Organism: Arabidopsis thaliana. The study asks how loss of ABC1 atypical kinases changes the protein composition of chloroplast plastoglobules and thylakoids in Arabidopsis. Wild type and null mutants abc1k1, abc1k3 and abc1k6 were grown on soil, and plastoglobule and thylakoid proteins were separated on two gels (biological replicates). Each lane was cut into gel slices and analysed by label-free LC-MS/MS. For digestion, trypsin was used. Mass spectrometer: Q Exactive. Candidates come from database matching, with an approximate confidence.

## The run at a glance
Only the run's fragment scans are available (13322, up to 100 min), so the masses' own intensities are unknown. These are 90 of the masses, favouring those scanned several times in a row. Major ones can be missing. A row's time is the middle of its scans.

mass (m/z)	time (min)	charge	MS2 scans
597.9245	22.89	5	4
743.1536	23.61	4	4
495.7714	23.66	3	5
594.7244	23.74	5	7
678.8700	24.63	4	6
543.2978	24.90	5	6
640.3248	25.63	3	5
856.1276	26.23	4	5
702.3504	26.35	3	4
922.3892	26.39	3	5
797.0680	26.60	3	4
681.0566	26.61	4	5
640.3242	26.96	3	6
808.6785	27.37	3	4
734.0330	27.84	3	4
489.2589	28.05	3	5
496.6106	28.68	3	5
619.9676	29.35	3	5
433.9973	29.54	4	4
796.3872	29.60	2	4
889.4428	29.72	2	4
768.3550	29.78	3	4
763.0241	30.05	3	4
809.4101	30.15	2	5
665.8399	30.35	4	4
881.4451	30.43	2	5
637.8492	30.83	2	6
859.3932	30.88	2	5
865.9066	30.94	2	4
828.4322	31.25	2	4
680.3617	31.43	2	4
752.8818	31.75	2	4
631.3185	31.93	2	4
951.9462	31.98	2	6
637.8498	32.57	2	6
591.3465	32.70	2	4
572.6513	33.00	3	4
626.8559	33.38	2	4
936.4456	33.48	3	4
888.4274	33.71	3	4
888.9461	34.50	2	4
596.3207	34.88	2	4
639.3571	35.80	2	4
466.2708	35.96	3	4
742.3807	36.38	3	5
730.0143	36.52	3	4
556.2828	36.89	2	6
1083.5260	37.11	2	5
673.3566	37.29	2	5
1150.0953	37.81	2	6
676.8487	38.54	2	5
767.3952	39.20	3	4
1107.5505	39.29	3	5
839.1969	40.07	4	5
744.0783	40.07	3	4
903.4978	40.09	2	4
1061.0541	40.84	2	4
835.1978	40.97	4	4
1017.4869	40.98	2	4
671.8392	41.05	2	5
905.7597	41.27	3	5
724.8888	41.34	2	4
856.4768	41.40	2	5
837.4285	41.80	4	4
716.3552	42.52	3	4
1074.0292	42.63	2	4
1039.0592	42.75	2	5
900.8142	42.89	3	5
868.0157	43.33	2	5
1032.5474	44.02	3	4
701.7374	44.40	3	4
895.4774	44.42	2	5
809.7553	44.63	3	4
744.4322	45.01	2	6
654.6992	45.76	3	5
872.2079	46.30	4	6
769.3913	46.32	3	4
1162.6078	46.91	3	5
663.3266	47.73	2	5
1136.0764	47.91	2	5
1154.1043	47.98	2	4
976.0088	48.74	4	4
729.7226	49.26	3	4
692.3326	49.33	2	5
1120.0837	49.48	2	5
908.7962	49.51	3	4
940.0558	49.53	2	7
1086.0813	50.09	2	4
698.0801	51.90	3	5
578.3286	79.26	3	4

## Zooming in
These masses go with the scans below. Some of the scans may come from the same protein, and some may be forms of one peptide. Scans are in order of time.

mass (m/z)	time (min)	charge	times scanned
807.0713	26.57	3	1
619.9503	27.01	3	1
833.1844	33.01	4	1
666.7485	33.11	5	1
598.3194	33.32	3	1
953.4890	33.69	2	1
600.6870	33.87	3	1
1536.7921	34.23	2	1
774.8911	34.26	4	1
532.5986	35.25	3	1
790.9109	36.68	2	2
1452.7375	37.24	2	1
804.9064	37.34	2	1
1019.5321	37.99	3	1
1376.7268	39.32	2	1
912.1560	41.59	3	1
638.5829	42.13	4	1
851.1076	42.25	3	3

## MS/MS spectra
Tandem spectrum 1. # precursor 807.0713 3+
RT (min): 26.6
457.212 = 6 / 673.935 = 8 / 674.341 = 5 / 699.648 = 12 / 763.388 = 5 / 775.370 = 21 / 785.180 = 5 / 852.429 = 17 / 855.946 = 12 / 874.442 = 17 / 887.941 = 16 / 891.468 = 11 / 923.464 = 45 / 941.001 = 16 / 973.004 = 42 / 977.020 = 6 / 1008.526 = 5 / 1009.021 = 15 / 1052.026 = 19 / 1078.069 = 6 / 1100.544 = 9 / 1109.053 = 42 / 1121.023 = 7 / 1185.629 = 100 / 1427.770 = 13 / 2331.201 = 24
Shortlist:
  TTNSAVAAM(+15.99)EGGKPTIVTNAEGQR | 90%
Fragment assignments:
457.212 = 6 "b5-H2O" / 673.935 = 8 "?" / 674.341 = 5 "?" / 699.648 = 12 "?" / 763.388 = 5 "?" / 775.370 = 21 "y7" / 785.180 = 5 "?" / 852.429 = 17 "y16++" / 855.946 = 12 "y17-CH4SO++" / 874.442 = 17 "y8" / 887.941 = 16 "y17++" / 891.468 = 11 "y18-CH4SO++" / 923.464 = 45 "y18++" / 941.001 = 16 "y19-CH4SO++" / 973.004 = 42 "y19++" / 977.020 = 6 "?" / 1008.526 = 5 "y20++" / 1009.021 = 15 "?" / 1052.026 = 19 "y21++" / 1078.069 = 6 "?" / 1100.544 = 9 "y22-NH3++" / 1109.053 = 42 "y22++" / 1121.023 = 7 "?" / 1185.629 = 100 "y11" / 1427.770 = 13 "y14" / 2331.201 = 24 "?"

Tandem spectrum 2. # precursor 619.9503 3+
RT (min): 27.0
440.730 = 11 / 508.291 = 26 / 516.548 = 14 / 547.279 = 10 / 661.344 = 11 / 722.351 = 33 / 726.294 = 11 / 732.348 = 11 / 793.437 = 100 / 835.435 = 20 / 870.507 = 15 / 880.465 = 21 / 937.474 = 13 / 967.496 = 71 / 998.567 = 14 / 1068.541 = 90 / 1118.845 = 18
Shortlist:
  (+42.01)-M(+15.99)EEENVTSSPSTPVHR | 90%
Fragment assignments:
440.730 = 11 "y8++" / 508.291 = 26 "y4" / 516.548 = 14 "?" / 547.279 = 10 "?" / 661.344 = 11 "?" / 722.351 = 33 "?" / 726.294 = 11 "b6-CH4SO" / 732.348 = 11 "?" / 793.437 = 100 "y7" / 835.435 = 20 "?" / 870.507 = 15 "?" / 880.465 = 21 "y8" / 937.474 = 13 "?" / 967.496 = 71 "y9" / 998.567 = 14 "?" / 1068.541 = 90 "y10" / 1118.845 = 18 "?"

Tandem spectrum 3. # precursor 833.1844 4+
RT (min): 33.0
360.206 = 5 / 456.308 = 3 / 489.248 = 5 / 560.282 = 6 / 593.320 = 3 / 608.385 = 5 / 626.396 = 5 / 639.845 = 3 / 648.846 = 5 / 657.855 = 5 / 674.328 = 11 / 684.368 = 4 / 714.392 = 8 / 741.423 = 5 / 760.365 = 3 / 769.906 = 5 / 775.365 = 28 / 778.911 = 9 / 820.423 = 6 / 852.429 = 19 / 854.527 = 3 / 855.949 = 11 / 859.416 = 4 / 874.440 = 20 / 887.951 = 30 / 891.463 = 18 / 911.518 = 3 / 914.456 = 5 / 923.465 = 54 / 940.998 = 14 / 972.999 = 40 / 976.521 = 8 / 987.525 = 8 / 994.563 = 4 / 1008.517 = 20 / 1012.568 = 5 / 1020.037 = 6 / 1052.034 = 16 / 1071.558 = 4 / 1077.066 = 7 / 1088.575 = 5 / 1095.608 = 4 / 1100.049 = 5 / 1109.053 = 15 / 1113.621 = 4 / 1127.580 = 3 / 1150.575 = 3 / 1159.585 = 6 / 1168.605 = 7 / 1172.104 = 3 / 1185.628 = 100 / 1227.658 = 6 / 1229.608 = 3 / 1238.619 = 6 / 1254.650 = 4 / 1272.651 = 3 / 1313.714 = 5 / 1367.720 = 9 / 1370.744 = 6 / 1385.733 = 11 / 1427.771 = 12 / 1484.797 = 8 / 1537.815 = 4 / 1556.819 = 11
Against scan 1, the neutral mass is about 910.52 Da heavier. The peaks in common include scan 1's y14, y16++, y17++, y18++, y19++, y20++, y21++ and y22++.
Shortlist:
  EKVVGIDLGTTNSAVAAM(+15.99)EGGKPTIVTNAEGQR | 99%
Fragment assignments:
360.206 = 5 "y3" / 456.308 = 3 "?" / 489.248 = 5 "y4" / 560.282 = 6 "y5" / 593.320 = 3 "y11++" / 608.385 = 5 "b6-H2O" / 626.396 = 5 "b6" / 639.845 = 3 "?" / 648.846 = 5 "b13-H2O++" / 657.855 = 5 "b13++" / 674.328 = 11 "y6" / 684.368 = 4 "b14-H2O++" / 714.392 = 8 "y14++" / 741.423 = 5 "b7" / 760.365 = 3 "?" / 769.906 = 5 "b16-NH3++" / 775.365 = 28 "y7" / 778.911 = 9 "y15++" / 820.423 = 6 "y16-CH4SO++" / 852.429 = 19 "y16++" / 854.527 = 3 "?" / 855.949 = 11 "y17-CH4SO++" / 859.416 = 4 "?" / 874.440 = 20 "y8" / 887.951 = 30 "y17++" / 891.463 = 18 "y18-CH4SO++" / 911.518 = 3 "b9" / 914.456 = 5 "y18-H2O++" / 923.465 = 54 "y18++" / 940.998 = 14 "y19-CH4SO++" / 972.999 = 40 "y19++" / 976.521 = 8 "y20-CH4SO++" / 987.525 = 8 "y9" / 994.563 = 4 "b10-H2O" / 1008.517 = 20 "y20++" / 1012.568 = 5 "b10" / 1020.037 = 6 "y21-CH4SO++" / 1052.034 = 16 "y21++" / 1071.558 = 4 "y10-NH3" / 1077.066 = 7 "?" / 1088.575 = 5 "y10" / 1095.608 = 4 "b11-H2O" / 1100.049 = 5 "y22-H2O++" / 1109.053 = 15 "y22++" / 1113.621 = 4 "b11" / 1127.580 = 3 "y23-CH4SO++" / 1150.575 = 3 "y23-H2O++" / 1159.585 = 6 "y23++" / 1168.605 = 7 "y11-NH3" / 1172.104 = 3 "b24++" / 1185.628 = 100 "y11" / 1227.658 = 6 "b12" / 1229.608 = 3 "y25-H2O++" / 1238.619 = 6 "y25++" / 1254.650 = 4 "?" / 1272.651 = 3 "?" / 1313.714 = 5 "y12" / 1367.720 = 9 "b14-H2O" / 1370.744 = 6 "y13" / 1385.733 = 11 "b14" / 1427.771 = 12 "y14" / 1484.797 = 8 "b15" / 1537.815 = 4 "b16-H2O" / 1556.819 = 11 "y15"

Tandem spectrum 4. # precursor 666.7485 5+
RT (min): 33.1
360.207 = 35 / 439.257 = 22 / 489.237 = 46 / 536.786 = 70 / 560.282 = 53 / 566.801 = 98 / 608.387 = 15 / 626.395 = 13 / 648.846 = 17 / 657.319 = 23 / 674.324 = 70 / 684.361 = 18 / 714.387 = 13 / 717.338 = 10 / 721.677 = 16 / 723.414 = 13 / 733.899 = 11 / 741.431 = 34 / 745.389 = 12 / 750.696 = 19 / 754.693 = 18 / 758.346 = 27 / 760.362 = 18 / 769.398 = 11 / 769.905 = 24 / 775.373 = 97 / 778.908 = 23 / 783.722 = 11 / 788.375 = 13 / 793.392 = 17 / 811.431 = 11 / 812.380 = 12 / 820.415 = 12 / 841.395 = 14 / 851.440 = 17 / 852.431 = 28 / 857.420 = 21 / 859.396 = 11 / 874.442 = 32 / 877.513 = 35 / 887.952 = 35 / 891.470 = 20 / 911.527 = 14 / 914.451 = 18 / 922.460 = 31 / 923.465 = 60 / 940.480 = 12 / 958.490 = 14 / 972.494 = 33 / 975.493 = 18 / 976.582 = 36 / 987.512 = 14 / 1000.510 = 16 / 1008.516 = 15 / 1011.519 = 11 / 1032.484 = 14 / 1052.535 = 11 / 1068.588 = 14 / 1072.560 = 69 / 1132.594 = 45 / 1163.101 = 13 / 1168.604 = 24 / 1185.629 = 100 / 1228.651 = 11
The same neutral mass as scan 3, in a different charge state and at about the same time. Shared peaks include scan 3's y8, y11, y14++, y15++, y16++, y17++, y18++ and y20++.
Shortlist:
  EKVVGIDLGTTNSAVAAM(+15.99)EGGKPTIVTNAEGQR | 99%
Fragment assignments:
360.207 = 35 "?" / 439.257 = 22 "b4-NH3" / 489.237 = 46 "?" / 536.786 = 70 "?" / 560.282 = 53 "y5" / 566.801 = 98 "?" / 608.387 = 15 "b6-H2O" / 626.395 = 13 "b6" / 648.846 = 17 "b13-H2O++" / 657.319 = 23 "?" / 674.324 = 70 "y6" / 684.361 = 18 "b14-H2O++" / 714.387 = 13 "y14++" / 717.338 = 10 "?" / 721.677 = 16 "?" / 723.414 = 13 "b7-H2O" / 733.899 = 11 "b15-H2O++" / 741.431 = 34 "?" / 745.389 = 12 "?" / 750.696 = 19 "?" / 754.693 = 18 "?" / 758.346 = 27 "y7-NH3" / 760.362 = 18 "?" / 769.398 = 11 "?" / 769.905 = 24 "b16-NH3++" / 775.373 = 97 "y7" / 778.908 = 23 "y15++" / 783.722 = 11 "?" / 788.375 = 13 "?" / 793.392 = 17 "?" / 811.431 = 11 "?" / 812.380 = 12 "?" / 820.415 = 12 "?" / 841.395 = 14 "?" / 851.440 = 17 "?" / 852.431 = 28 "y16++" / 857.420 = 21 "y8-NH3" / 859.396 = 11 "?" / 874.442 = 32 "y8" / 877.513 = 35 "?" / 887.952 = 35 "y17++" / 891.470 = 20 "y18-CH4SO++" / 911.527 = 14 "b9" / 914.451 = 18 "y18-H2O++" / 922.460 = 31 "?" / 923.465 = 60 "y18++" / 940.480 = 12 "?" / 958.490 = 14 "?" / 972.494 = 33 "?" / 975.493 = 18 "?" / 976.582 = 36 "?" / 987.512 = 14 "?" / 1000.510 = 16 "?" / 1008.516 = 15 "y20++" / 1011.519 = 11 "?" / 1032.484 = 14 "?" / 1052.535 = 11 "b32+++" / 1068.588 = 14 "?" / 1072.560 = 69 "?" / 1132.594 = 45 "?" / 1163.101 = 13 "b24-H2O++" / 1168.604 = 24 "y11-NH3" / 1185.629 = 100 "y11" / 1228.651 = 11 "b25++"

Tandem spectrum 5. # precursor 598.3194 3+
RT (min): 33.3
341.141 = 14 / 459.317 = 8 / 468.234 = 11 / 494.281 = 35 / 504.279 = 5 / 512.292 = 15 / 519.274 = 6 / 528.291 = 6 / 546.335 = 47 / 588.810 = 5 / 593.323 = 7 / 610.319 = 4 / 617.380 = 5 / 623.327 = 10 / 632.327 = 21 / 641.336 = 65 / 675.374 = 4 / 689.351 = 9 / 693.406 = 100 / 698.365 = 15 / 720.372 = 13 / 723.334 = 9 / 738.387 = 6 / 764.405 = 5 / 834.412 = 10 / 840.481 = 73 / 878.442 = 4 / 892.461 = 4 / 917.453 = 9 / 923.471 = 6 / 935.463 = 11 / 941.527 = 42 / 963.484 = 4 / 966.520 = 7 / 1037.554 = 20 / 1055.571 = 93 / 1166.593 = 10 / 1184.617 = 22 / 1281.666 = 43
Shortlist:
  QAVVNPENTFFSVK(+57.02)R | 70%
  anything else | 30%
Fragment assignments:
341.141 = 14 "?" / 459.317 = 8 "?" / 468.234 = 11 "?" / 494.281 = 35 "b5-H2O" / 504.279 = 5 "?" / 512.292 = 15 "b5" / 519.274 = 6 "y8-H2O++" / 528.291 = 6 "y8++" / 546.335 = 47 "y4" / 588.810 = 5 "?" / 593.323 = 7 "?" / 610.319 = 4 "?" / 617.380 = 5 "?" / 623.327 = 10 "?" / 632.327 = 21 "y10-H2O++" / 641.336 = 65 "y10++" / 675.374 = 4 "?" / 689.351 = 9 "y11-H2O++" / 693.406 = 100 "y5" / 698.365 = 15 "y11++" / 720.372 = 13 "b7-H2O" / 723.334 = 9 "?" / 738.387 = 6 "b7" / 764.405 = 5 "?" / 834.412 = 10 "b8-H2O" / 840.481 = 73 "y6" / 878.442 = 4 "?" / 892.461 = 4 "?" / 917.453 = 9 "?" / 923.471 = 6 "?" / 935.463 = 11 "b9-H2O" / 941.527 = 42 "y7" / 963.484 = 4 "?" / 966.520 = 7 "?" / 1037.554 = 20 "y8-H2O" / 1055.571 = 93 "y8" / 1166.593 = 10 "y9-H2O" / 1184.617 = 22 "y9" / 1281.666 = 43 "y10"

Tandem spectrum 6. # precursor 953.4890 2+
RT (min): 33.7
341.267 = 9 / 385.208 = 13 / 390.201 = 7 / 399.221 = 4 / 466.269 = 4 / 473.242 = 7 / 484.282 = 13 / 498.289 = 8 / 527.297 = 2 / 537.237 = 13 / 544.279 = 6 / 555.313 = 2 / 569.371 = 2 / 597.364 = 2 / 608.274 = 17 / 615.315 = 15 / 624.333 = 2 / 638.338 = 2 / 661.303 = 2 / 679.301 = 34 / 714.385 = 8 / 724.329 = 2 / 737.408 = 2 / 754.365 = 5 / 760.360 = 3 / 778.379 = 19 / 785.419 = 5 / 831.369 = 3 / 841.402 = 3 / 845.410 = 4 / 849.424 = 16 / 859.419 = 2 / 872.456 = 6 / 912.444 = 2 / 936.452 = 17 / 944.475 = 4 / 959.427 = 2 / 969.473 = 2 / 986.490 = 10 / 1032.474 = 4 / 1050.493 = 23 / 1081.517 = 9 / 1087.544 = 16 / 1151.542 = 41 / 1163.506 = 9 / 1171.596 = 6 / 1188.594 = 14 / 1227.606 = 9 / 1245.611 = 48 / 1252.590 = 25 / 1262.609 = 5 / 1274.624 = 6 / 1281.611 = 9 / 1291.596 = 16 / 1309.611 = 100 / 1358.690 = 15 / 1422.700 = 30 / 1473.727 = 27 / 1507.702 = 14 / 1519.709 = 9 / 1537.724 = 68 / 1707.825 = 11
Shortlist:
  VVGIDLGTTNSAVAAM(+15.99)EGGK | 99%
Fragment assignments:
341.267 = 9 "?" / 385.208 = 13 "internal-VGID" / 390.201 = 7 "y4" / 399.221 = 4 "?" / 466.269 = 4 "b5-H2O" / 473.242 = 7 "?" / 484.282 = 13 "b5" / 498.289 = 8 "?" / 527.297 = 2 "?" / 537.237 = 13 "y5" / 544.279 = 6 "y6-CH4SO" / 555.313 = 2 "?" / 569.371 = 2 "a6" / 597.364 = 2 "b6" / 608.274 = 17 "y6" / 615.315 = 15 "y7-CH4SO" / 624.333 = 2 "?" / 638.338 = 2 "?" / 661.303 = 2 "y7-H2O" / 679.301 = 34 "?" / 714.385 = 8 "y8-CH4SO" / 724.329 = 2 "?" / 737.408 = 2 "?" / 754.365 = 5 "?" / 760.360 = 3 "?" / 778.379 = 19 "y8" / 785.419 = 5 "y9-CH4SO" / 831.369 = 3 "?" / 841.402 = 3 "?" / 845.410 = 4 "y18-H2O++" / 849.424 = 16 "y9" / 859.419 = 2 "?" / 872.456 = 6 "y10-CH4SO" / 912.444 = 2 "?" / 936.452 = 17 "y10" / 944.475 = 4 "parent-H2O++" / 959.427 = 2 "?" / 969.473 = 2 "?" / 986.490 = 10 "y11-CH4SO" / 1032.474 = 4 "y11-H2O" / 1050.493 = 23 "y11" / 1081.517 = 9 "?" / 1087.544 = 16 "y12-CH4SO" / 1151.542 = 41 "y12" / 1163.506 = 9 "?" / 1171.596 = 6 "?" / 1188.594 = 14 "y13-CH4SO" / 1227.606 = 9 "?" / 1245.611 = 48 "y14-CH4SO" / 1252.590 = 25 "y13" / 1262.609 = 5 "?" / 1274.624 = 6 "?" / 1281.611 = 9 "?" / 1291.596 = 16 "y14-H2O" / 1309.611 = 100 "y14" / 1358.690 = 15 "y15-CH4SO" / 1422.700 = 30 "y15" / 1473.727 = 27 "y16-CH4SO" / 1507.702 = 14 "?" / 1519.709 = 9 "y16-H2O" / 1537.724 = 68 "y16" / 1707.825 = 11 "y18"

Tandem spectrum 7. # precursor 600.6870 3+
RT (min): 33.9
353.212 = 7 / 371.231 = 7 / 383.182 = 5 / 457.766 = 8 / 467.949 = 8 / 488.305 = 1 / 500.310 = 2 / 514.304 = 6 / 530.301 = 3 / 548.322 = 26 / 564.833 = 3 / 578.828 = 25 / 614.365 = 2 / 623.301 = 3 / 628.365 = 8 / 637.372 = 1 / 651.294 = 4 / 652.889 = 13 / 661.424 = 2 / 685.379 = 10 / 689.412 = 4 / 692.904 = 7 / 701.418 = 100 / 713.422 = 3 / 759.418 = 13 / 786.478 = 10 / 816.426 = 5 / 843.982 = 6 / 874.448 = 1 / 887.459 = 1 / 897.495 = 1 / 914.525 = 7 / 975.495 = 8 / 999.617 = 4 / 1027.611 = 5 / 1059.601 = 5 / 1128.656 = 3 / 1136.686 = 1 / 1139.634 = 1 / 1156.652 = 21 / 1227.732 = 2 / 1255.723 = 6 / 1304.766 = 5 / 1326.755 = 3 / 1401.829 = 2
Shortlist:
  LDGIPPAPR(+14.02)GVPQIEVK | 35%
  anything else | 65%
Fragment assignments:
353.212 = 7 "?" / 371.231 = 7 "?" / 383.182 = 5 "?" / 457.766 = 8 "b9-NH3++" / 467.949 = 8 "?" / 488.305 = 1 "y4" / 500.310 = 2 "?" / 514.304 = 6 "?" / 530.301 = 3 "?" / 548.322 = 26 "?" / 564.833 = 3 "?" / 578.828 = 25 "?" / 614.365 = 2 "?" / 623.301 = 3 "?" / 628.365 = 8 "?" / 637.372 = 1 "?" / 651.294 = 4 "?" / 652.889 = 13 "y12++" / 661.424 = 2 "?" / 685.379 = 10 "?" / 689.412 = 4 "?" / 692.904 = 7 "y13-NH3++" / 701.418 = 100 "y13++" / 713.422 = 3 "y6" / 759.418 = 13 "?" / 786.478 = 10 "y15++" / 816.426 = 5 "?" / 843.982 = 6 "y16++" / 874.448 = 1 "?" / 887.459 = 1 "?" / 897.495 = 1 "?" / 914.525 = 7 "b9-NH3" / 975.495 = 8 "?" / 999.617 = 4 "?" / 1027.611 = 5 "?" / 1059.601 = 5 "?" / 1128.656 = 3 "?" / 1136.686 = 1 "y10" / 1139.634 = 1 "?" / 1156.652 = 21 "?" / 1227.732 = 2 "?" / 1255.723 = 6 "?" / 1304.766 = 5 "y12" / 1326.755 = 3 "?" / 1401.829 = 2 "y13"

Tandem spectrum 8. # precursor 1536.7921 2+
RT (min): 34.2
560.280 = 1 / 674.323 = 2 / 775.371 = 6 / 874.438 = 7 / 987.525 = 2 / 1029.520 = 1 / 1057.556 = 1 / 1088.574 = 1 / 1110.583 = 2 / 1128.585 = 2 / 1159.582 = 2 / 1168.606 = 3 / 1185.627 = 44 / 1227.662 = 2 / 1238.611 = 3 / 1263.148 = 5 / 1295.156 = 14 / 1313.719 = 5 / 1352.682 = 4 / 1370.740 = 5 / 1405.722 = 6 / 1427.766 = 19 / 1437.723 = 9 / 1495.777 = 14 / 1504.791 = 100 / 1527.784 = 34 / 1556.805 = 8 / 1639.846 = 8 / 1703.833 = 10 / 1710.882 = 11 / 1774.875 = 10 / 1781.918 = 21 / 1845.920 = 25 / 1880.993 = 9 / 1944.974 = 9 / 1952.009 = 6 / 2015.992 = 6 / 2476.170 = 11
Compared with scan 4, the neutral mass is about 257.14 Da lighter. The peaks in common include that scan's y5, y6, y7, y8 and y11.
Shortlist:
  VVGIDLGTTNSAVAAM(+15.99)EGGKPTIVTNAEGQR | 99%
Fragment assignments:
560.280 = 1 "y5" / 674.323 = 2 "y6" / 775.371 = 6 "y7" / 874.438 = 7 "y8" / 987.525 = 2 "y9" / 1029.520 = 1 "?" / 1057.556 = 1 "b11" / 1088.574 = 1 "y10" / 1110.583 = 2 "b12-H2O" / 1128.585 = 2 "b12" / 1159.582 = 2 "y23++" / 1168.606 = 3 "y11-NH3" / 1185.627 = 44 "y11" / 1227.662 = 2 "b13" / 1238.611 = 3 "y25++" / 1263.148 = 5 "y26-CH4SO++" / 1295.156 = 14 "y26++" / 1313.719 = 5 "y12" / 1352.682 = 4 "y27++" / 1370.740 = 5 "y13" / 1405.722 = 6 "y29-CH4SO++" / 1427.766 = 19 "y14" / 1437.723 = 9 "y29++" / 1495.777 = 14 "?" / 1504.791 = 100 "parent-CH4SO++" / 1527.784 = 34 "parent-H2O++" / 1556.805 = 8 "y15" / 1639.846 = 8 "y16-CH4SO" / 1703.833 = 10 "y16" / 1710.882 = 11 "y17-CH4SO" / 1774.875 = 10 "y17" / 1781.918 = 21 "y18-CH4SO" / 1845.920 = 25 "y18" / 1880.993 = 9 "y19-CH4SO" / 1944.974 = 9 "y19" / 1952.009 = 6 "?" / 2015.992 = 6 "?" / 2476.170 = 11 "?"

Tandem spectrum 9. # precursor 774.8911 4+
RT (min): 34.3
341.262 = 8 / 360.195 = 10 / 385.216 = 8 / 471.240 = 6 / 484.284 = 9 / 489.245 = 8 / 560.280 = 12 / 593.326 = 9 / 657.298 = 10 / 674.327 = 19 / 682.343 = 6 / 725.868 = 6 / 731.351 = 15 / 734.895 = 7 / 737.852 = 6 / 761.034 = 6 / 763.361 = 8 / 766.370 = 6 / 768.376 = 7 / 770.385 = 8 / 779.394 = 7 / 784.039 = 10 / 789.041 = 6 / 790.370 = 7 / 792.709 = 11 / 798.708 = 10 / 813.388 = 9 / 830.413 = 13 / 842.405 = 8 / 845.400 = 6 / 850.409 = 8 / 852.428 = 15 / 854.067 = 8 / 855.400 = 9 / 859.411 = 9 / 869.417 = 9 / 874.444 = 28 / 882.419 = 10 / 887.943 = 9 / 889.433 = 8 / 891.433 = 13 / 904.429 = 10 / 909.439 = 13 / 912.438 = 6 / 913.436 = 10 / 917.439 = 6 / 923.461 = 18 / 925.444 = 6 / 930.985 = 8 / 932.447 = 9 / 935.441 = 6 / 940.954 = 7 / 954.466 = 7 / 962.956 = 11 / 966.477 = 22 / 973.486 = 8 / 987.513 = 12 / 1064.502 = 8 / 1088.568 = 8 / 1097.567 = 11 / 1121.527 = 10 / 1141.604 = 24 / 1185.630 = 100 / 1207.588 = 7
Shortlist:
  VVGIDLGTTNSAVAAM(+15.99)EGGKPTIVTNAEGQR + an aluminium ion in place of three protons (+23.958 Da) (site open) | 40%
  anything else | 60%
Fragment assignments:
341.262 = 8 "?" / 360.195 = 10 "y3" / 385.216 = 8 "?" / 471.240 = 6 "y4-H2O" / 484.284 = 9 "?" / 489.245 = 8 "y4" / 560.280 = 12 "y5" / 593.326 = 9 "y11++" / 657.298 = 10 "y6-NH3" / 674.327 = 19 "y6" / 682.343 = 6 "?" / 725.868 = 6 "?" / 731.351 = 15 "?" / 734.895 = 7 "?" / 737.852 = 6 "?" / 761.034 = 6 "?" / 763.361 = 8 "?" / 766.370 = 6 "?" / 768.376 = 7 "?" / 770.385 = 8 "parent-H2O++++" / 779.394 = 7 "b8" / 784.039 = 10 "?" / 789.041 = 6 "?" / 790.370 = 7 "?" / 792.709 = 11 "?" / 798.708 = 10 "?" / 813.388 = 9 "?" / 830.413 = 13 "?" / 842.405 = 8 "?" / 845.400 = 6 "?" / 850.409 = 8 "?" / 852.428 = 15 "y16++" / 854.067 = 8 "?" / 855.400 = 9 "?" / 859.411 = 9 "?" / 869.417 = 9 "?" / 874.444 = 28 "y8" / 882.419 = 10 "?" / 887.943 = 9 "y17++" / 889.433 = 8 "?" / 891.433 = 13 "?" / 904.429 = 10 "?" / 909.439 = 13 "?" / 912.438 = 6 "?" / 913.436 = 10 "?" / 917.439 = 6 "?" / 923.461 = 18 "y18++" / 925.444 = 6 "?" / 930.985 = 8 "?" / 932.447 = 9 "?" / 935.441 = 6 "?" / 940.954 = 7 "?" / 954.466 = 7 "?" / 962.956 = 11 "?" / 966.477 = 22 "?" / 973.486 = 8 "?" / 987.513 = 12 "y9" / 1064.502 = 8 "b11-NH3" / 1088.568 = 8 "y10" / 1097.567 = 11 "?" / 1121.527 = 10 "?" / 1141.604 = 24 "?" / 1185.630 = 100 "y11" / 1207.588 = 7 "?"

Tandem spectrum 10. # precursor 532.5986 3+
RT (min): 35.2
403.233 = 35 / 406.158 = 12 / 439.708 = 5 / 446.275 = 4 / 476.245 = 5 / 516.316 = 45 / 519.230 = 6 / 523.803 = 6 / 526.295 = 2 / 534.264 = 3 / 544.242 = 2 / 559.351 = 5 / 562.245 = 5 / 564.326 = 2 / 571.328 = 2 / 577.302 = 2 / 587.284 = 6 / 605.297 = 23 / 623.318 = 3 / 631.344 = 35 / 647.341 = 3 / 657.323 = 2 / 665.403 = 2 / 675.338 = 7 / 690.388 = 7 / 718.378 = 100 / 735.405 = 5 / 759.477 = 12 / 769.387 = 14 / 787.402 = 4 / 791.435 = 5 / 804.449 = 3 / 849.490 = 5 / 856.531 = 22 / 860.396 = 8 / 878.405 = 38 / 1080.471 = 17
Shortlist:
  AKFEELC(+57.02)SDLLDR | 99%
Fragment assignments:
403.233 = 35 "y3" / 406.158 = 12 "?" / 439.708 = 5 "b7++" / 446.275 = 4 "?" / 476.245 = 5 "b4" / 516.316 = 45 "y4" / 519.230 = 6 "?" / 523.803 = 6 "?" / 526.295 = 2 "?" / 534.264 = 3 "?" / 544.242 = 2 "?" / 559.351 = 5 "?" / 562.245 = 5 "?" / 564.326 = 2 "?" / 571.328 = 2 "?" / 577.302 = 2 "a5" / 587.284 = 6 "b5-H2O" / 605.297 = 23 "b5" / 623.318 = 3 "?" / 631.344 = 35 "y5" / 647.341 = 3 "?" / 657.323 = 2 "?" / 665.403 = 2 "?" / 675.338 = 7 "?" / 690.388 = 7 "a6" / 718.378 = 100 "b6" / 735.405 = 5 "?" / 759.477 = 12 "?" / 769.387 = 14 "?" / 787.402 = 4 "?" / 791.435 = 5 "?" / 804.449 = 3 "?" / 849.490 = 5 "?" / 856.531 = 22 "?" / 860.396 = 8 "b7-H2O" / 878.405 = 38 "b7" / 1080.471 = 17 "b9"

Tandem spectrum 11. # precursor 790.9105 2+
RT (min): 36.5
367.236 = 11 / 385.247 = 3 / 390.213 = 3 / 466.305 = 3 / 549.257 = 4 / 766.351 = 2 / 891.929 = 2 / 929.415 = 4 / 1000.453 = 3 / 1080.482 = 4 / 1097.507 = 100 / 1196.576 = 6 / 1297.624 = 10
Shortlist:
  AVITVPAYFNDSQR | 99%
Fragment assignments:
367.236 = 11 "b4-H2O" / 385.247 = 3 "b4" / 390.213 = 3 "y3" / 466.305 = 3 "b5-H2O" / 549.257 = 4 "y9++" / 766.351 = 2 "y6" / 891.929 = 2 "?" / 929.415 = 4 "y7" / 1000.453 = 3 "y8" / 1080.482 = 4 "y9-NH3" / 1097.507 = 100 "y9" / 1196.576 = 6 "y10" / 1297.624 = 10 "y11"

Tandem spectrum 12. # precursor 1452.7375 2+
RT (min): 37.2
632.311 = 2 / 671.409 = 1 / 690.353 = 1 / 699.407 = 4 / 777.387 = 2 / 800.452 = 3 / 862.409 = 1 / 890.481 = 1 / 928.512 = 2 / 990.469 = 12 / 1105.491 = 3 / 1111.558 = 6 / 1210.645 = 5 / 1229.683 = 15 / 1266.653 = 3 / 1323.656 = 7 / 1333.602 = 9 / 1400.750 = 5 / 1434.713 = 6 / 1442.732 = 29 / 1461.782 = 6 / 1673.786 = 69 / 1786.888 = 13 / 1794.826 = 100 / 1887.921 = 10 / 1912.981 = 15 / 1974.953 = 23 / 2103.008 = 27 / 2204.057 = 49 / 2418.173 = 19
Shortlist:
  KQDITITGASTLPKDEVDQMVQEAER isolated at M+2 | 99%
Fragment assignments:
632.311 = 2 "?" / 671.409 = 1 "a6" / 690.353 = 1 "?" / 699.407 = 4 "b6" / 777.387 = 2 "?" / 800.452 = 3 "b7" / 862.409 = 1 "y7" / 890.481 = 1 "b17-H2O++" / 928.512 = 2 "b9" / 990.469 = 12 "y8" / 1105.491 = 3 "y9" / 1111.558 = 6 "?" / 1210.645 = 5 "?" / 1229.683 = 15 "b12" / 1266.653 = 3 "?" / 1323.656 = 7 "y24++" / 1333.602 = 9 "y11" / 1400.750 = 5 "?" / 1434.713 = 6 "?" / 1442.732 = 29 "parent-H2O++" / 1461.782 = 6 "?" / 1673.786 = 69 "y14" / 1786.888 = 13 "y15" / 1794.826 = 100 "?" / 1887.921 = 10 "y16" / 1912.981 = 15 "b18" / 1974.953 = 23 "y17" / 2103.008 = 27 "y19" / 2204.057 = 49 "y20" / 2418.173 = 19 "y22"

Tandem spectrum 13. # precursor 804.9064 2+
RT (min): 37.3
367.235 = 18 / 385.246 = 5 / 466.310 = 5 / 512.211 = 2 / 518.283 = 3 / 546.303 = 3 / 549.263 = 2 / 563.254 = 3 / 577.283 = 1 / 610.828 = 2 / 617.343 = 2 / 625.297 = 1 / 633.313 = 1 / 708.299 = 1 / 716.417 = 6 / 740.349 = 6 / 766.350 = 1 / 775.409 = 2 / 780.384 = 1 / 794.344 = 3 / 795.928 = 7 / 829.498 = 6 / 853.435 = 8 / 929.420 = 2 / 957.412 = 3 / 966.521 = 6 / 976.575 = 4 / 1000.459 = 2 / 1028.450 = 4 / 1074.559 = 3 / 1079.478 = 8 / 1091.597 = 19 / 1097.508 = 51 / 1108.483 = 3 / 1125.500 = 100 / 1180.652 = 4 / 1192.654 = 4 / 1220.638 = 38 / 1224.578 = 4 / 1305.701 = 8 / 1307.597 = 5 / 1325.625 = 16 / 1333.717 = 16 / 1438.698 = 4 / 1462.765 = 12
Compared with scan 11, the neutral mass is about 27.99 Da heavier. The peaks in common include that scan's b4. Moved by the same mass, divided by the ion's charge: that scan's y6 to 794.344, y7 to 957.412, y8 to 1028.450, y9 to 1125.500, y9++ to 563.254.
Shortlist:
  AVITVPAYFNDS(+27.99)QR | 80%
  anything else | 20%
Fragment assignments:
367.235 = 18 "b4-H2O" / 385.246 = 5 "b4" / 466.310 = 5 "b5-H2O" / 512.211 = 2 "?" / 518.283 = 3 "?" / 546.303 = 3 "?" / 549.263 = 2 "?" / 563.254 = 3 "y9++" / 577.283 = 1 "?" / 610.828 = 2 "?" / 617.343 = 2 "?" / 625.297 = 1 "?" / 633.313 = 1 "?" / 708.299 = 1 "internal-PAYFND" / 716.417 = 6 "?" / 740.349 = 6 "?" / 766.350 = 1 "?" / 775.409 = 2 "?" / 780.384 = 1 "?" / 794.344 = 3 "y6" / 795.928 = 7 "?" / 829.498 = 6 "?" / 853.435 = 8 "?" / 929.420 = 2 "?" / 957.412 = 3 "y7" / 966.521 = 6 "?" / 976.575 = 4 "?" / 1000.459 = 2 "?" / 1028.450 = 4 "y8" / 1074.559 = 3 "?" / 1079.478 = 8 "?" / 1091.597 = 19 "?" / 1097.508 = 51 "?" / 1108.483 = 3 "y9-NH3" / 1125.500 = 100 "y9" / 1180.652 = 4 "?" / 1192.654 = 4 "?" / 1220.638 = 38 "?" / 1224.578 = 4 "y10" / 1305.701 = 8 "?" / 1307.597 = 5 "y11-H2O" / 1325.625 = 16 "y11" / 1333.717 = 16 "?" / 1438.698 = 4 "y12" / 1462.765 = 12 "?"

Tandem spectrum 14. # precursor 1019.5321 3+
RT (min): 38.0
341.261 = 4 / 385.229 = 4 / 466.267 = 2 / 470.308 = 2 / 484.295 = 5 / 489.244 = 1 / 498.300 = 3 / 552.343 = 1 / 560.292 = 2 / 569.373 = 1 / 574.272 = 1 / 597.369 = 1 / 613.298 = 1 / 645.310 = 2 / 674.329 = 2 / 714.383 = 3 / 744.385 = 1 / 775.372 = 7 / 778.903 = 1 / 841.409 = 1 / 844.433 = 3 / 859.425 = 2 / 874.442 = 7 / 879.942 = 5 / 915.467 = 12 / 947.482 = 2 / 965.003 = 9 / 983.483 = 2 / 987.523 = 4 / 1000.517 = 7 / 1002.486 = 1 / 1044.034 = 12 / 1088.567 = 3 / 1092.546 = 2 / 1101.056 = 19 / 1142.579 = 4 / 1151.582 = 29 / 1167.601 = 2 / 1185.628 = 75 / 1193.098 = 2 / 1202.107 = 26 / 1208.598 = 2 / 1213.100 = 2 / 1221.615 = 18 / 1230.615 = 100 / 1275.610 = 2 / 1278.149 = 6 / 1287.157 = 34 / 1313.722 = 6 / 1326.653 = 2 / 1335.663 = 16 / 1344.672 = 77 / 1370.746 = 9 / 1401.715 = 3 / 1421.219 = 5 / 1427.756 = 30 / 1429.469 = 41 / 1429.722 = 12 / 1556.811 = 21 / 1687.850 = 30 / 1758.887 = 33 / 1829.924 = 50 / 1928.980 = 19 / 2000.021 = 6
Compared with scan 8, this peptide measures about 16.00 Da lighter. Recurring here: scan 8's y8, y9, y10, y11, y12, y13, y14 and y15. Moved by the same mass, divided by the ion's charge: that scan's y16 to 1687.850, y17 to 1758.887, y18 to 1829.924, y19 to 1928.980, y23++ to 1151.582.
Shortlist:
  VVGIDLGTTNSAVAAMEGGKPTIVTNAEGQR | 99%
Fragment assignments:
341.261 = 4 "?" / 385.229 = 4 "?" / 466.267 = 2 "b5-H2O" / 470.308 = 2 "?" / 484.295 = 5 "?" / 489.244 = 1 "y4" / 498.300 = 3 "?" / 552.343 = 1 "?" / 560.292 = 2 "?" / 569.373 = 1 "?" / 574.272 = 1 "?" / 597.369 = 1 "b6" / 613.298 = 1 "?" / 645.310 = 2 "?" / 674.329 = 2 "y6" / 714.383 = 3 "y14++" / 744.385 = 1 "?" / 775.372 = 7 "y7" / 778.903 = 1 "y15++" / 841.409 = 1 "?" / 844.433 = 3 "y16++" / 859.425 = 2 "?" / 874.442 = 7 "y8" / 879.942 = 5 "y17++" / 915.467 = 12 "y18++" / 947.482 = 2 "?" / 965.003 = 9 "y19++" / 983.483 = 2 "?" / 987.523 = 4 "y9" / 1000.517 = 7 "y20++" / 1002.486 = 1 "?" / 1044.034 = 12 "y21++" / 1088.567 = 3 "y10" / 1092.546 = 2 "y22-NH3++" / 1101.056 = 19 "y22++" / 1142.579 = 4 "y23-H2O++" / 1151.582 = 29 "y23++" / 1167.601 = 2 "?" / 1185.628 = 75 "y11" / 1193.098 = 2 "y24-H2O++" / 1202.107 = 26 "y24++" / 1208.598 = 2 "?" / 1213.100 = 2 "?" / 1221.615 = 18 "y25-H2O++" / 1230.615 = 100 "y25++" / 1275.610 = 2 "?" / 1278.149 = 6 "y26-H2O++" / 1287.157 = 34 "y26++" / 1313.722 = 6 "y12" / 1326.653 = 2 "?" / 1335.663 = 16 "y27-H2O++" / 1344.672 = 77 "y27++" / 1370.746 = 9 "y13" / 1401.715 = 3 "?" / 1421.219 = 5 "y29-NH3++" / 1427.756 = 30 "y14" / 1429.469 = 41 "?" / 1429.722 = 12 "y29++" / 1556.811 = 21 "y15" / 1687.850 = 30 "y16" / 1758.887 = 33 "y17" / 1829.924 = 50 "y18" / 1928.980 = 19 "y19" / 2000.021 = 6 "y20"

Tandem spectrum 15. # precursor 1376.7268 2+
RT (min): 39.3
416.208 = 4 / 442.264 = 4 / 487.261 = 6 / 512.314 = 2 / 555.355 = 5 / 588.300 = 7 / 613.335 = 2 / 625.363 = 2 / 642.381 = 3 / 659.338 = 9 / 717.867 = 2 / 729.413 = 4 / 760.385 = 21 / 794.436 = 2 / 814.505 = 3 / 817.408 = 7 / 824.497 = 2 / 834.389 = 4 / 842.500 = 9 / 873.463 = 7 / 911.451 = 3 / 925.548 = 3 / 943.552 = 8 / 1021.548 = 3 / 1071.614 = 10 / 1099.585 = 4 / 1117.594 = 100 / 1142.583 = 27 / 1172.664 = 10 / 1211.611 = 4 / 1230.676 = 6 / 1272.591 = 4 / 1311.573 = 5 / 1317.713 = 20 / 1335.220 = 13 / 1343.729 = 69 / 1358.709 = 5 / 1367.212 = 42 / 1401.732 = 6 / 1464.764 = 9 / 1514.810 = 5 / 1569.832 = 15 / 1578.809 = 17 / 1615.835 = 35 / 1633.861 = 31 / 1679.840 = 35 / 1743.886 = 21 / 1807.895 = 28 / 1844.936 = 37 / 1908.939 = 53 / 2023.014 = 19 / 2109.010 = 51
Shortlist:
  AKIELSSLTQTNM(+15.99)SLPFITATADGPK isolated at M+2 | 99%
Fragment assignments:
416.208 = 4 "y4" / 442.264 = 4 "b4" / 487.261 = 6 "?" / 512.314 = 2 "?" / 555.355 = 5 "b5" / 588.300 = 7 "y6" / 613.335 = 2 "?" / 625.363 = 2 "b6-NH3" / 642.381 = 3 "b6" / 659.338 = 9 "y7" / 717.867 = 2 "?" / 729.413 = 4 "b7" / 760.385 = 21 "y8" / 794.436 = 2 "?" / 814.505 = 3 "a8" / 817.408 = 7 "?" / 824.497 = 2 "b8-H2O" / 834.389 = 4 "?" / 842.500 = 9 "b8" / 873.463 = 7 "y9" / 911.451 = 3 "?" / 925.548 = 3 "b9-H2O" / 943.552 = 8 "b9" / 1021.548 = 3 "?" / 1071.614 = 10 "b10" / 1099.585 = 4 "y11-H2O" / 1117.594 = 100 "y11" / 1142.583 = 27 "?" / 1172.664 = 10 "b11" / 1211.611 = 4 "?" / 1230.676 = 6 "y12" / 1272.591 = 4 "?" / 1311.573 = 5 "?" / 1317.713 = 20 "y13" / 1335.220 = 13 "?" / 1343.729 = 69 "parent-CH4SO++" / 1358.709 = 5 "?" / 1367.212 = 42 "parent-NH3++" / 1401.732 = 6 "?" / 1464.764 = 9 "y14" / 1514.810 = 5 "?" / 1569.832 = 15 "?" / 1578.809 = 17 "y15" / 1615.835 = 35 "b15-H2O" / 1633.861 = 31 "b15" / 1679.840 = 35 "y16" / 1743.886 = 21 "y17-CH4SO" / 1807.895 = 28 "y17" / 1844.936 = 37 "y18-CH4SO" / 1908.939 = 53 "y18" / 2023.014 = 19 "?" / 2109.010 = 51 "?"

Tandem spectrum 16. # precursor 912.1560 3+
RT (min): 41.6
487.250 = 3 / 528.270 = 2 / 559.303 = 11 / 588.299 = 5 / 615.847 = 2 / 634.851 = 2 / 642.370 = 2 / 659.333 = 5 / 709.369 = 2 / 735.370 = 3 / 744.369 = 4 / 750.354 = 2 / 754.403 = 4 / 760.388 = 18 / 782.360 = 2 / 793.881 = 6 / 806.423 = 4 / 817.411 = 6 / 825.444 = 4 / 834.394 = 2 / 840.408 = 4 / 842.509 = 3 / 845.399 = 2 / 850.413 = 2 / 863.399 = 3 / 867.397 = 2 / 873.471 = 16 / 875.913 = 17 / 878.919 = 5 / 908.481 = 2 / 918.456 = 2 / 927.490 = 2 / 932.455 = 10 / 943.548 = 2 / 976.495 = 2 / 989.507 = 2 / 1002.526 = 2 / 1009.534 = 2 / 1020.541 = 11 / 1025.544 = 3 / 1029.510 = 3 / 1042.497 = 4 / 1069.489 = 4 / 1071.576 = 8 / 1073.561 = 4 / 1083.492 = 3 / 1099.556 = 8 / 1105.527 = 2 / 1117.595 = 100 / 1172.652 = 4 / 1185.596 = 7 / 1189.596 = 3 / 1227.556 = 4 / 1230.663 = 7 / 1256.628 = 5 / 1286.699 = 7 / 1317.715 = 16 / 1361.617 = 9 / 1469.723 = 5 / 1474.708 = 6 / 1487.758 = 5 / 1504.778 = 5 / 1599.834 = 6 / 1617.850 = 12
Shortlist:
  AKIELSSLTQTNMSLPFITATADGPK | 99%
Fragment assignments:
487.250 = 3 "y5" / 528.270 = 2 "?" / 559.303 = 11 "y11++" / 588.299 = 5 "y6" / 615.847 = 2 "y12++" / 634.851 = 2 "b12-H2O++" / 642.370 = 2 "b6" / 659.333 = 5 "y7" / 709.369 = 2 "b13++" / 735.370 = 3 "?" / 744.369 = 4 "b14-NH3++" / 750.354 = 2 "?" / 754.403 = 4 "?" / 760.388 = 18 "y8" / 782.360 = 2 "?" / 793.881 = 6 "?" / 806.423 = 4 "?" / 817.411 = 6 "?" / 825.444 = 4 "?" / 834.394 = 2 "?" / 840.408 = 4 "?" / 842.509 = 3 "b8" / 845.399 = 2 "?" / 850.413 = 2 "?" / 863.399 = 3 "?" / 867.397 = 2 "?" / 873.471 = 16 "y9" / 875.913 = 17 "?" / 878.919 = 5 "?" / 908.481 = 2 "?" / 918.456 = 2 "?" / 927.490 = 2 "?" / 932.455 = 10 "?" / 943.548 = 2 "b9" / 976.495 = 2 "?" / 989.507 = 2 "?" / 1002.526 = 2 "y10-H2O" / 1009.534 = 2 "?" / 1020.541 = 11 "y10" / 1025.544 = 3 "?" / 1029.510 = 3 "?" / 1042.497 = 4 "?" / 1069.489 = 4 "?" / 1071.576 = 8 "?" / 1073.561 = 4 "?" / 1083.492 = 3 "?" / 1099.556 = 8 "?" / 1105.527 = 2 "?" / 1117.595 = 100 "y11" / 1172.652 = 4 "b11" / 1185.596 = 7 "?" / 1189.596 = 3 "?" / 1227.556 = 4 "?" / 1230.663 = 7 "y12" / 1256.628 = 5 "?" / 1286.699 = 7 "b12" / 1317.715 = 16 "y13" / 1361.617 = 9 "?" / 1469.723 = 5 "?" / 1474.708 = 6 "?" / 1487.758 = 5 "b14-NH3" / 1504.778 = 5 "b14" / 1599.834 = 6 "b15-H2O" / 1617.850 = 12 "b15"

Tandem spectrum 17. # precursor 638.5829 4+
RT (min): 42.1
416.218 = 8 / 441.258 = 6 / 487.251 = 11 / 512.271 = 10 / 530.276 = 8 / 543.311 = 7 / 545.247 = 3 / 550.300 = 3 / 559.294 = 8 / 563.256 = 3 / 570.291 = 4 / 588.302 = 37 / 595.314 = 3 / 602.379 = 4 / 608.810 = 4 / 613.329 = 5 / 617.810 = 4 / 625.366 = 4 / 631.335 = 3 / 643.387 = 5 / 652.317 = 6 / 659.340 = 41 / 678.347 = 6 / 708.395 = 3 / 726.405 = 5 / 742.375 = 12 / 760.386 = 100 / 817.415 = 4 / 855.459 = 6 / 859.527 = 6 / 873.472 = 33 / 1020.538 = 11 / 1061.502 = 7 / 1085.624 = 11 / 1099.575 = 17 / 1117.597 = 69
Compared with scan 16, this peptide measures about 183.14 Da lighter. Recurring here: scan 16's y5, y6, y7, y8, y9, y10, y11 and y11++.
Shortlist:
  IELSSLTQTNM(+15.99)SLPFITATADGPK | 90%
Fragment assignments:
416.218 = 8 "y4" / 441.258 = 6 "?" / 487.251 = 11 "y5" / 512.271 = 10 "b5-H2O" / 530.276 = 8 "b5" / 543.311 = 7 "?" / 545.247 = 3 "?" / 550.300 = 3 "y11-H2O++" / 559.294 = 8 "y11++" / 563.256 = 3 "?" / 570.291 = 4 "y6-H2O" / 588.302 = 37 "y6" / 595.314 = 3 "?" / 602.379 = 4 "?" / 608.810 = 4 "?" / 613.329 = 5 "?" / 617.810 = 4 "?" / 625.366 = 4 "b6-H2O" / 631.335 = 3 "?" / 643.387 = 5 "?" / 652.317 = 6 "?" / 659.340 = 41 "y7" / 678.347 = 6 "?" / 708.395 = 3 "?" / 726.405 = 5 "b7-H2O" / 742.375 = 12 "y8-H2O" / 760.386 = 100 "y8" / 817.415 = 4 "?" / 855.459 = 6 "b8-NH3" / 859.527 = 6 "?" / 873.472 = 33 "y9" / 1020.538 = 11 "y10" / 1061.502 = 7 "?" / 1085.624 = 11 "?" / 1099.575 = 17 "y11-H2O" / 1117.597 = 69 "y11"

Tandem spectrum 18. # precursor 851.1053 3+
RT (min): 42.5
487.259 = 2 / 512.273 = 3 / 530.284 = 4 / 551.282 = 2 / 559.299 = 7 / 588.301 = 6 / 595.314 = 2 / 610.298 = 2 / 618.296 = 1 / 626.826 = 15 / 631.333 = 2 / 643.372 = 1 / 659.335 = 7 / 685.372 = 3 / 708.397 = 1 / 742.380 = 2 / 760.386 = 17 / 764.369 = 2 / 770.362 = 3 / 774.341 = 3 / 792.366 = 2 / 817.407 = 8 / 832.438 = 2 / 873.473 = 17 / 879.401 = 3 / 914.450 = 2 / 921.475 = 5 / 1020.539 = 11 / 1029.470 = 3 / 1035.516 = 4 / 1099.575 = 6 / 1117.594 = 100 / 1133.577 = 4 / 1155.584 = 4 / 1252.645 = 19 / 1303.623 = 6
The same neutral mass as scan 17, at another charge and at about the same time. Shared peaks include scan 17's y5, y6, y7, y8, y9, y10, y11 and y11++.
Shortlist:
  IELSSLTQTNM(+15.99)SLPFITATADGPK | 90%
Fragment assignments:
487.259 = 2 "y5" / 512.273 = 3 "b5-H2O" / 530.284 = 4 "b5" / 551.282 = 2 "?" / 559.299 = 7 "y11++" / 588.301 = 6 "y6" / 595.314 = 2 "?" / 610.298 = 2 "?" / 618.296 = 1 "?" / 626.826 = 15 "?" / 631.333 = 2 "?" / 643.372 = 1 "b6" / 659.335 = 7 "y7" / 685.372 = 3 "?" / 708.397 = 1 "?" / 742.380 = 2 "y8-H2O" / 760.386 = 17 "y8" / 764.369 = 2 "?" / 770.362 = 3 "?" / 774.341 = 3 "?" / 792.366 = 2 "?" / 817.407 = 8 "?" / 832.438 = 2 "?" / 873.473 = 17 "y9" / 879.401 = 3 "?" / 914.450 = 2 "?" / 921.475 = 5 "?" / 1020.539 = 11 "y10" / 1029.470 = 3 "?" / 1035.516 = 4 "?" / 1099.575 = 6 "y11-H2O" / 1117.594 = 100 "y11" / 1133.577 = 4 "?" / 1155.584 = 4 "?" / 1252.645 = 19 "?" / 1303.623 = 6 "b12-H2O"

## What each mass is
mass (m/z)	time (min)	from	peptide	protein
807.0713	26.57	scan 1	TTNSAVAAM(+15.99)EGGKPTIVTNAEGQR	HSP70-6 (or a close relative)
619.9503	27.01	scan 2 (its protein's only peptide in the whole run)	(+42.01)-M(+15.99)EEENVTSSPSTPVHR	CDS1 (rests on one peptide)
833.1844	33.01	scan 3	EKVVGIDLGTTNSAVAAM(+15.99)EGGKPTIVTNAEGQR	HSP70-6 (or a close relative)
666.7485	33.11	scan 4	EKVVGIDLGTTNSAVAAM(+15.99)EGGKPTIVTNAEGQR	HSP70-6 (or a close relative)
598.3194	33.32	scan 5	QAVVNPENTFFSVK(+57.02)R (uncertain)	HSP70-6 (or a close relative), if the peptide is right
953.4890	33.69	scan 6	VVGIDLGTTNSAVAAM(+15.99)EGGK	HSP70-6 (or a close relative)
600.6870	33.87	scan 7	LDGIPPAPR(+14.02)GVPQIEVK (only a guess)	HSP70-6 (or a close relative), if the peptide is right
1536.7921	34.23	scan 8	VVGIDLGTTNSAVAAM(+15.99)EGGKPTIVTNAEGQR	HSP70-6 (or a close relative)
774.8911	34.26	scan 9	VVGIDLGTTNSAVAAM(+15.99)EGGKPTIVTNAEGQR with an aluminium ion in place of three protons (+23.958 Da) (unlocalised) (only a guess)	HSP70-6 (or a close relative), if the peptide is right
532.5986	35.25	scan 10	AKFEELC(+57.02)SDLLDR	HSP70-6
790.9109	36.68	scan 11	AVITVPAYFNDSQR	HSP70-6 (or a close relative)
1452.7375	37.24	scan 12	KQDITITGASTLPKDEVDQMVQEAER isolated at M+2	HSP70-6
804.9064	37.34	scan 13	AVITVPAYFNDS(+27.99)QR (uncertain)	HSP70-6 (or a close relative), if the peptide is right
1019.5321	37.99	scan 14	VVGIDLGTTNSAVAAMEGGKPTIVTNAEGQR	HSP70-6 (or a close relative)
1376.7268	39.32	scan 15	AKIELSSLTQTNM(+15.99)SLPFITATADGPK isolated at M+2	HSP70-6 (or a close relative)
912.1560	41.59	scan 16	AKIELSSLTQTNMSLPFITATADGPK	HSP70-6 (or a close relative)
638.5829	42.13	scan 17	IELSSLTQTNM(+15.99)SLPFITATADGPK	HSP70-6 (or a close relative)
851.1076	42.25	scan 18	IELSSLTQTNM(+15.99)SLPFITATADGPK	HSP70-6 (or a close relative)

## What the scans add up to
- Scans 1, 3, 4, 6, 8, 10, 11, 12, 14, 15, 16, 17 and 18: 9 peptides of Heat shock 70 kDa protein 6, chloroplastic (HSP70-6, Q9STW6). These scans cover residues 78-110, 214-227, 340-365, 374-386 and 567-592 of its 718 residues. 7 of the peptides could also come from a close relative. Scans 5, 7, 9 and 13 may belong here too.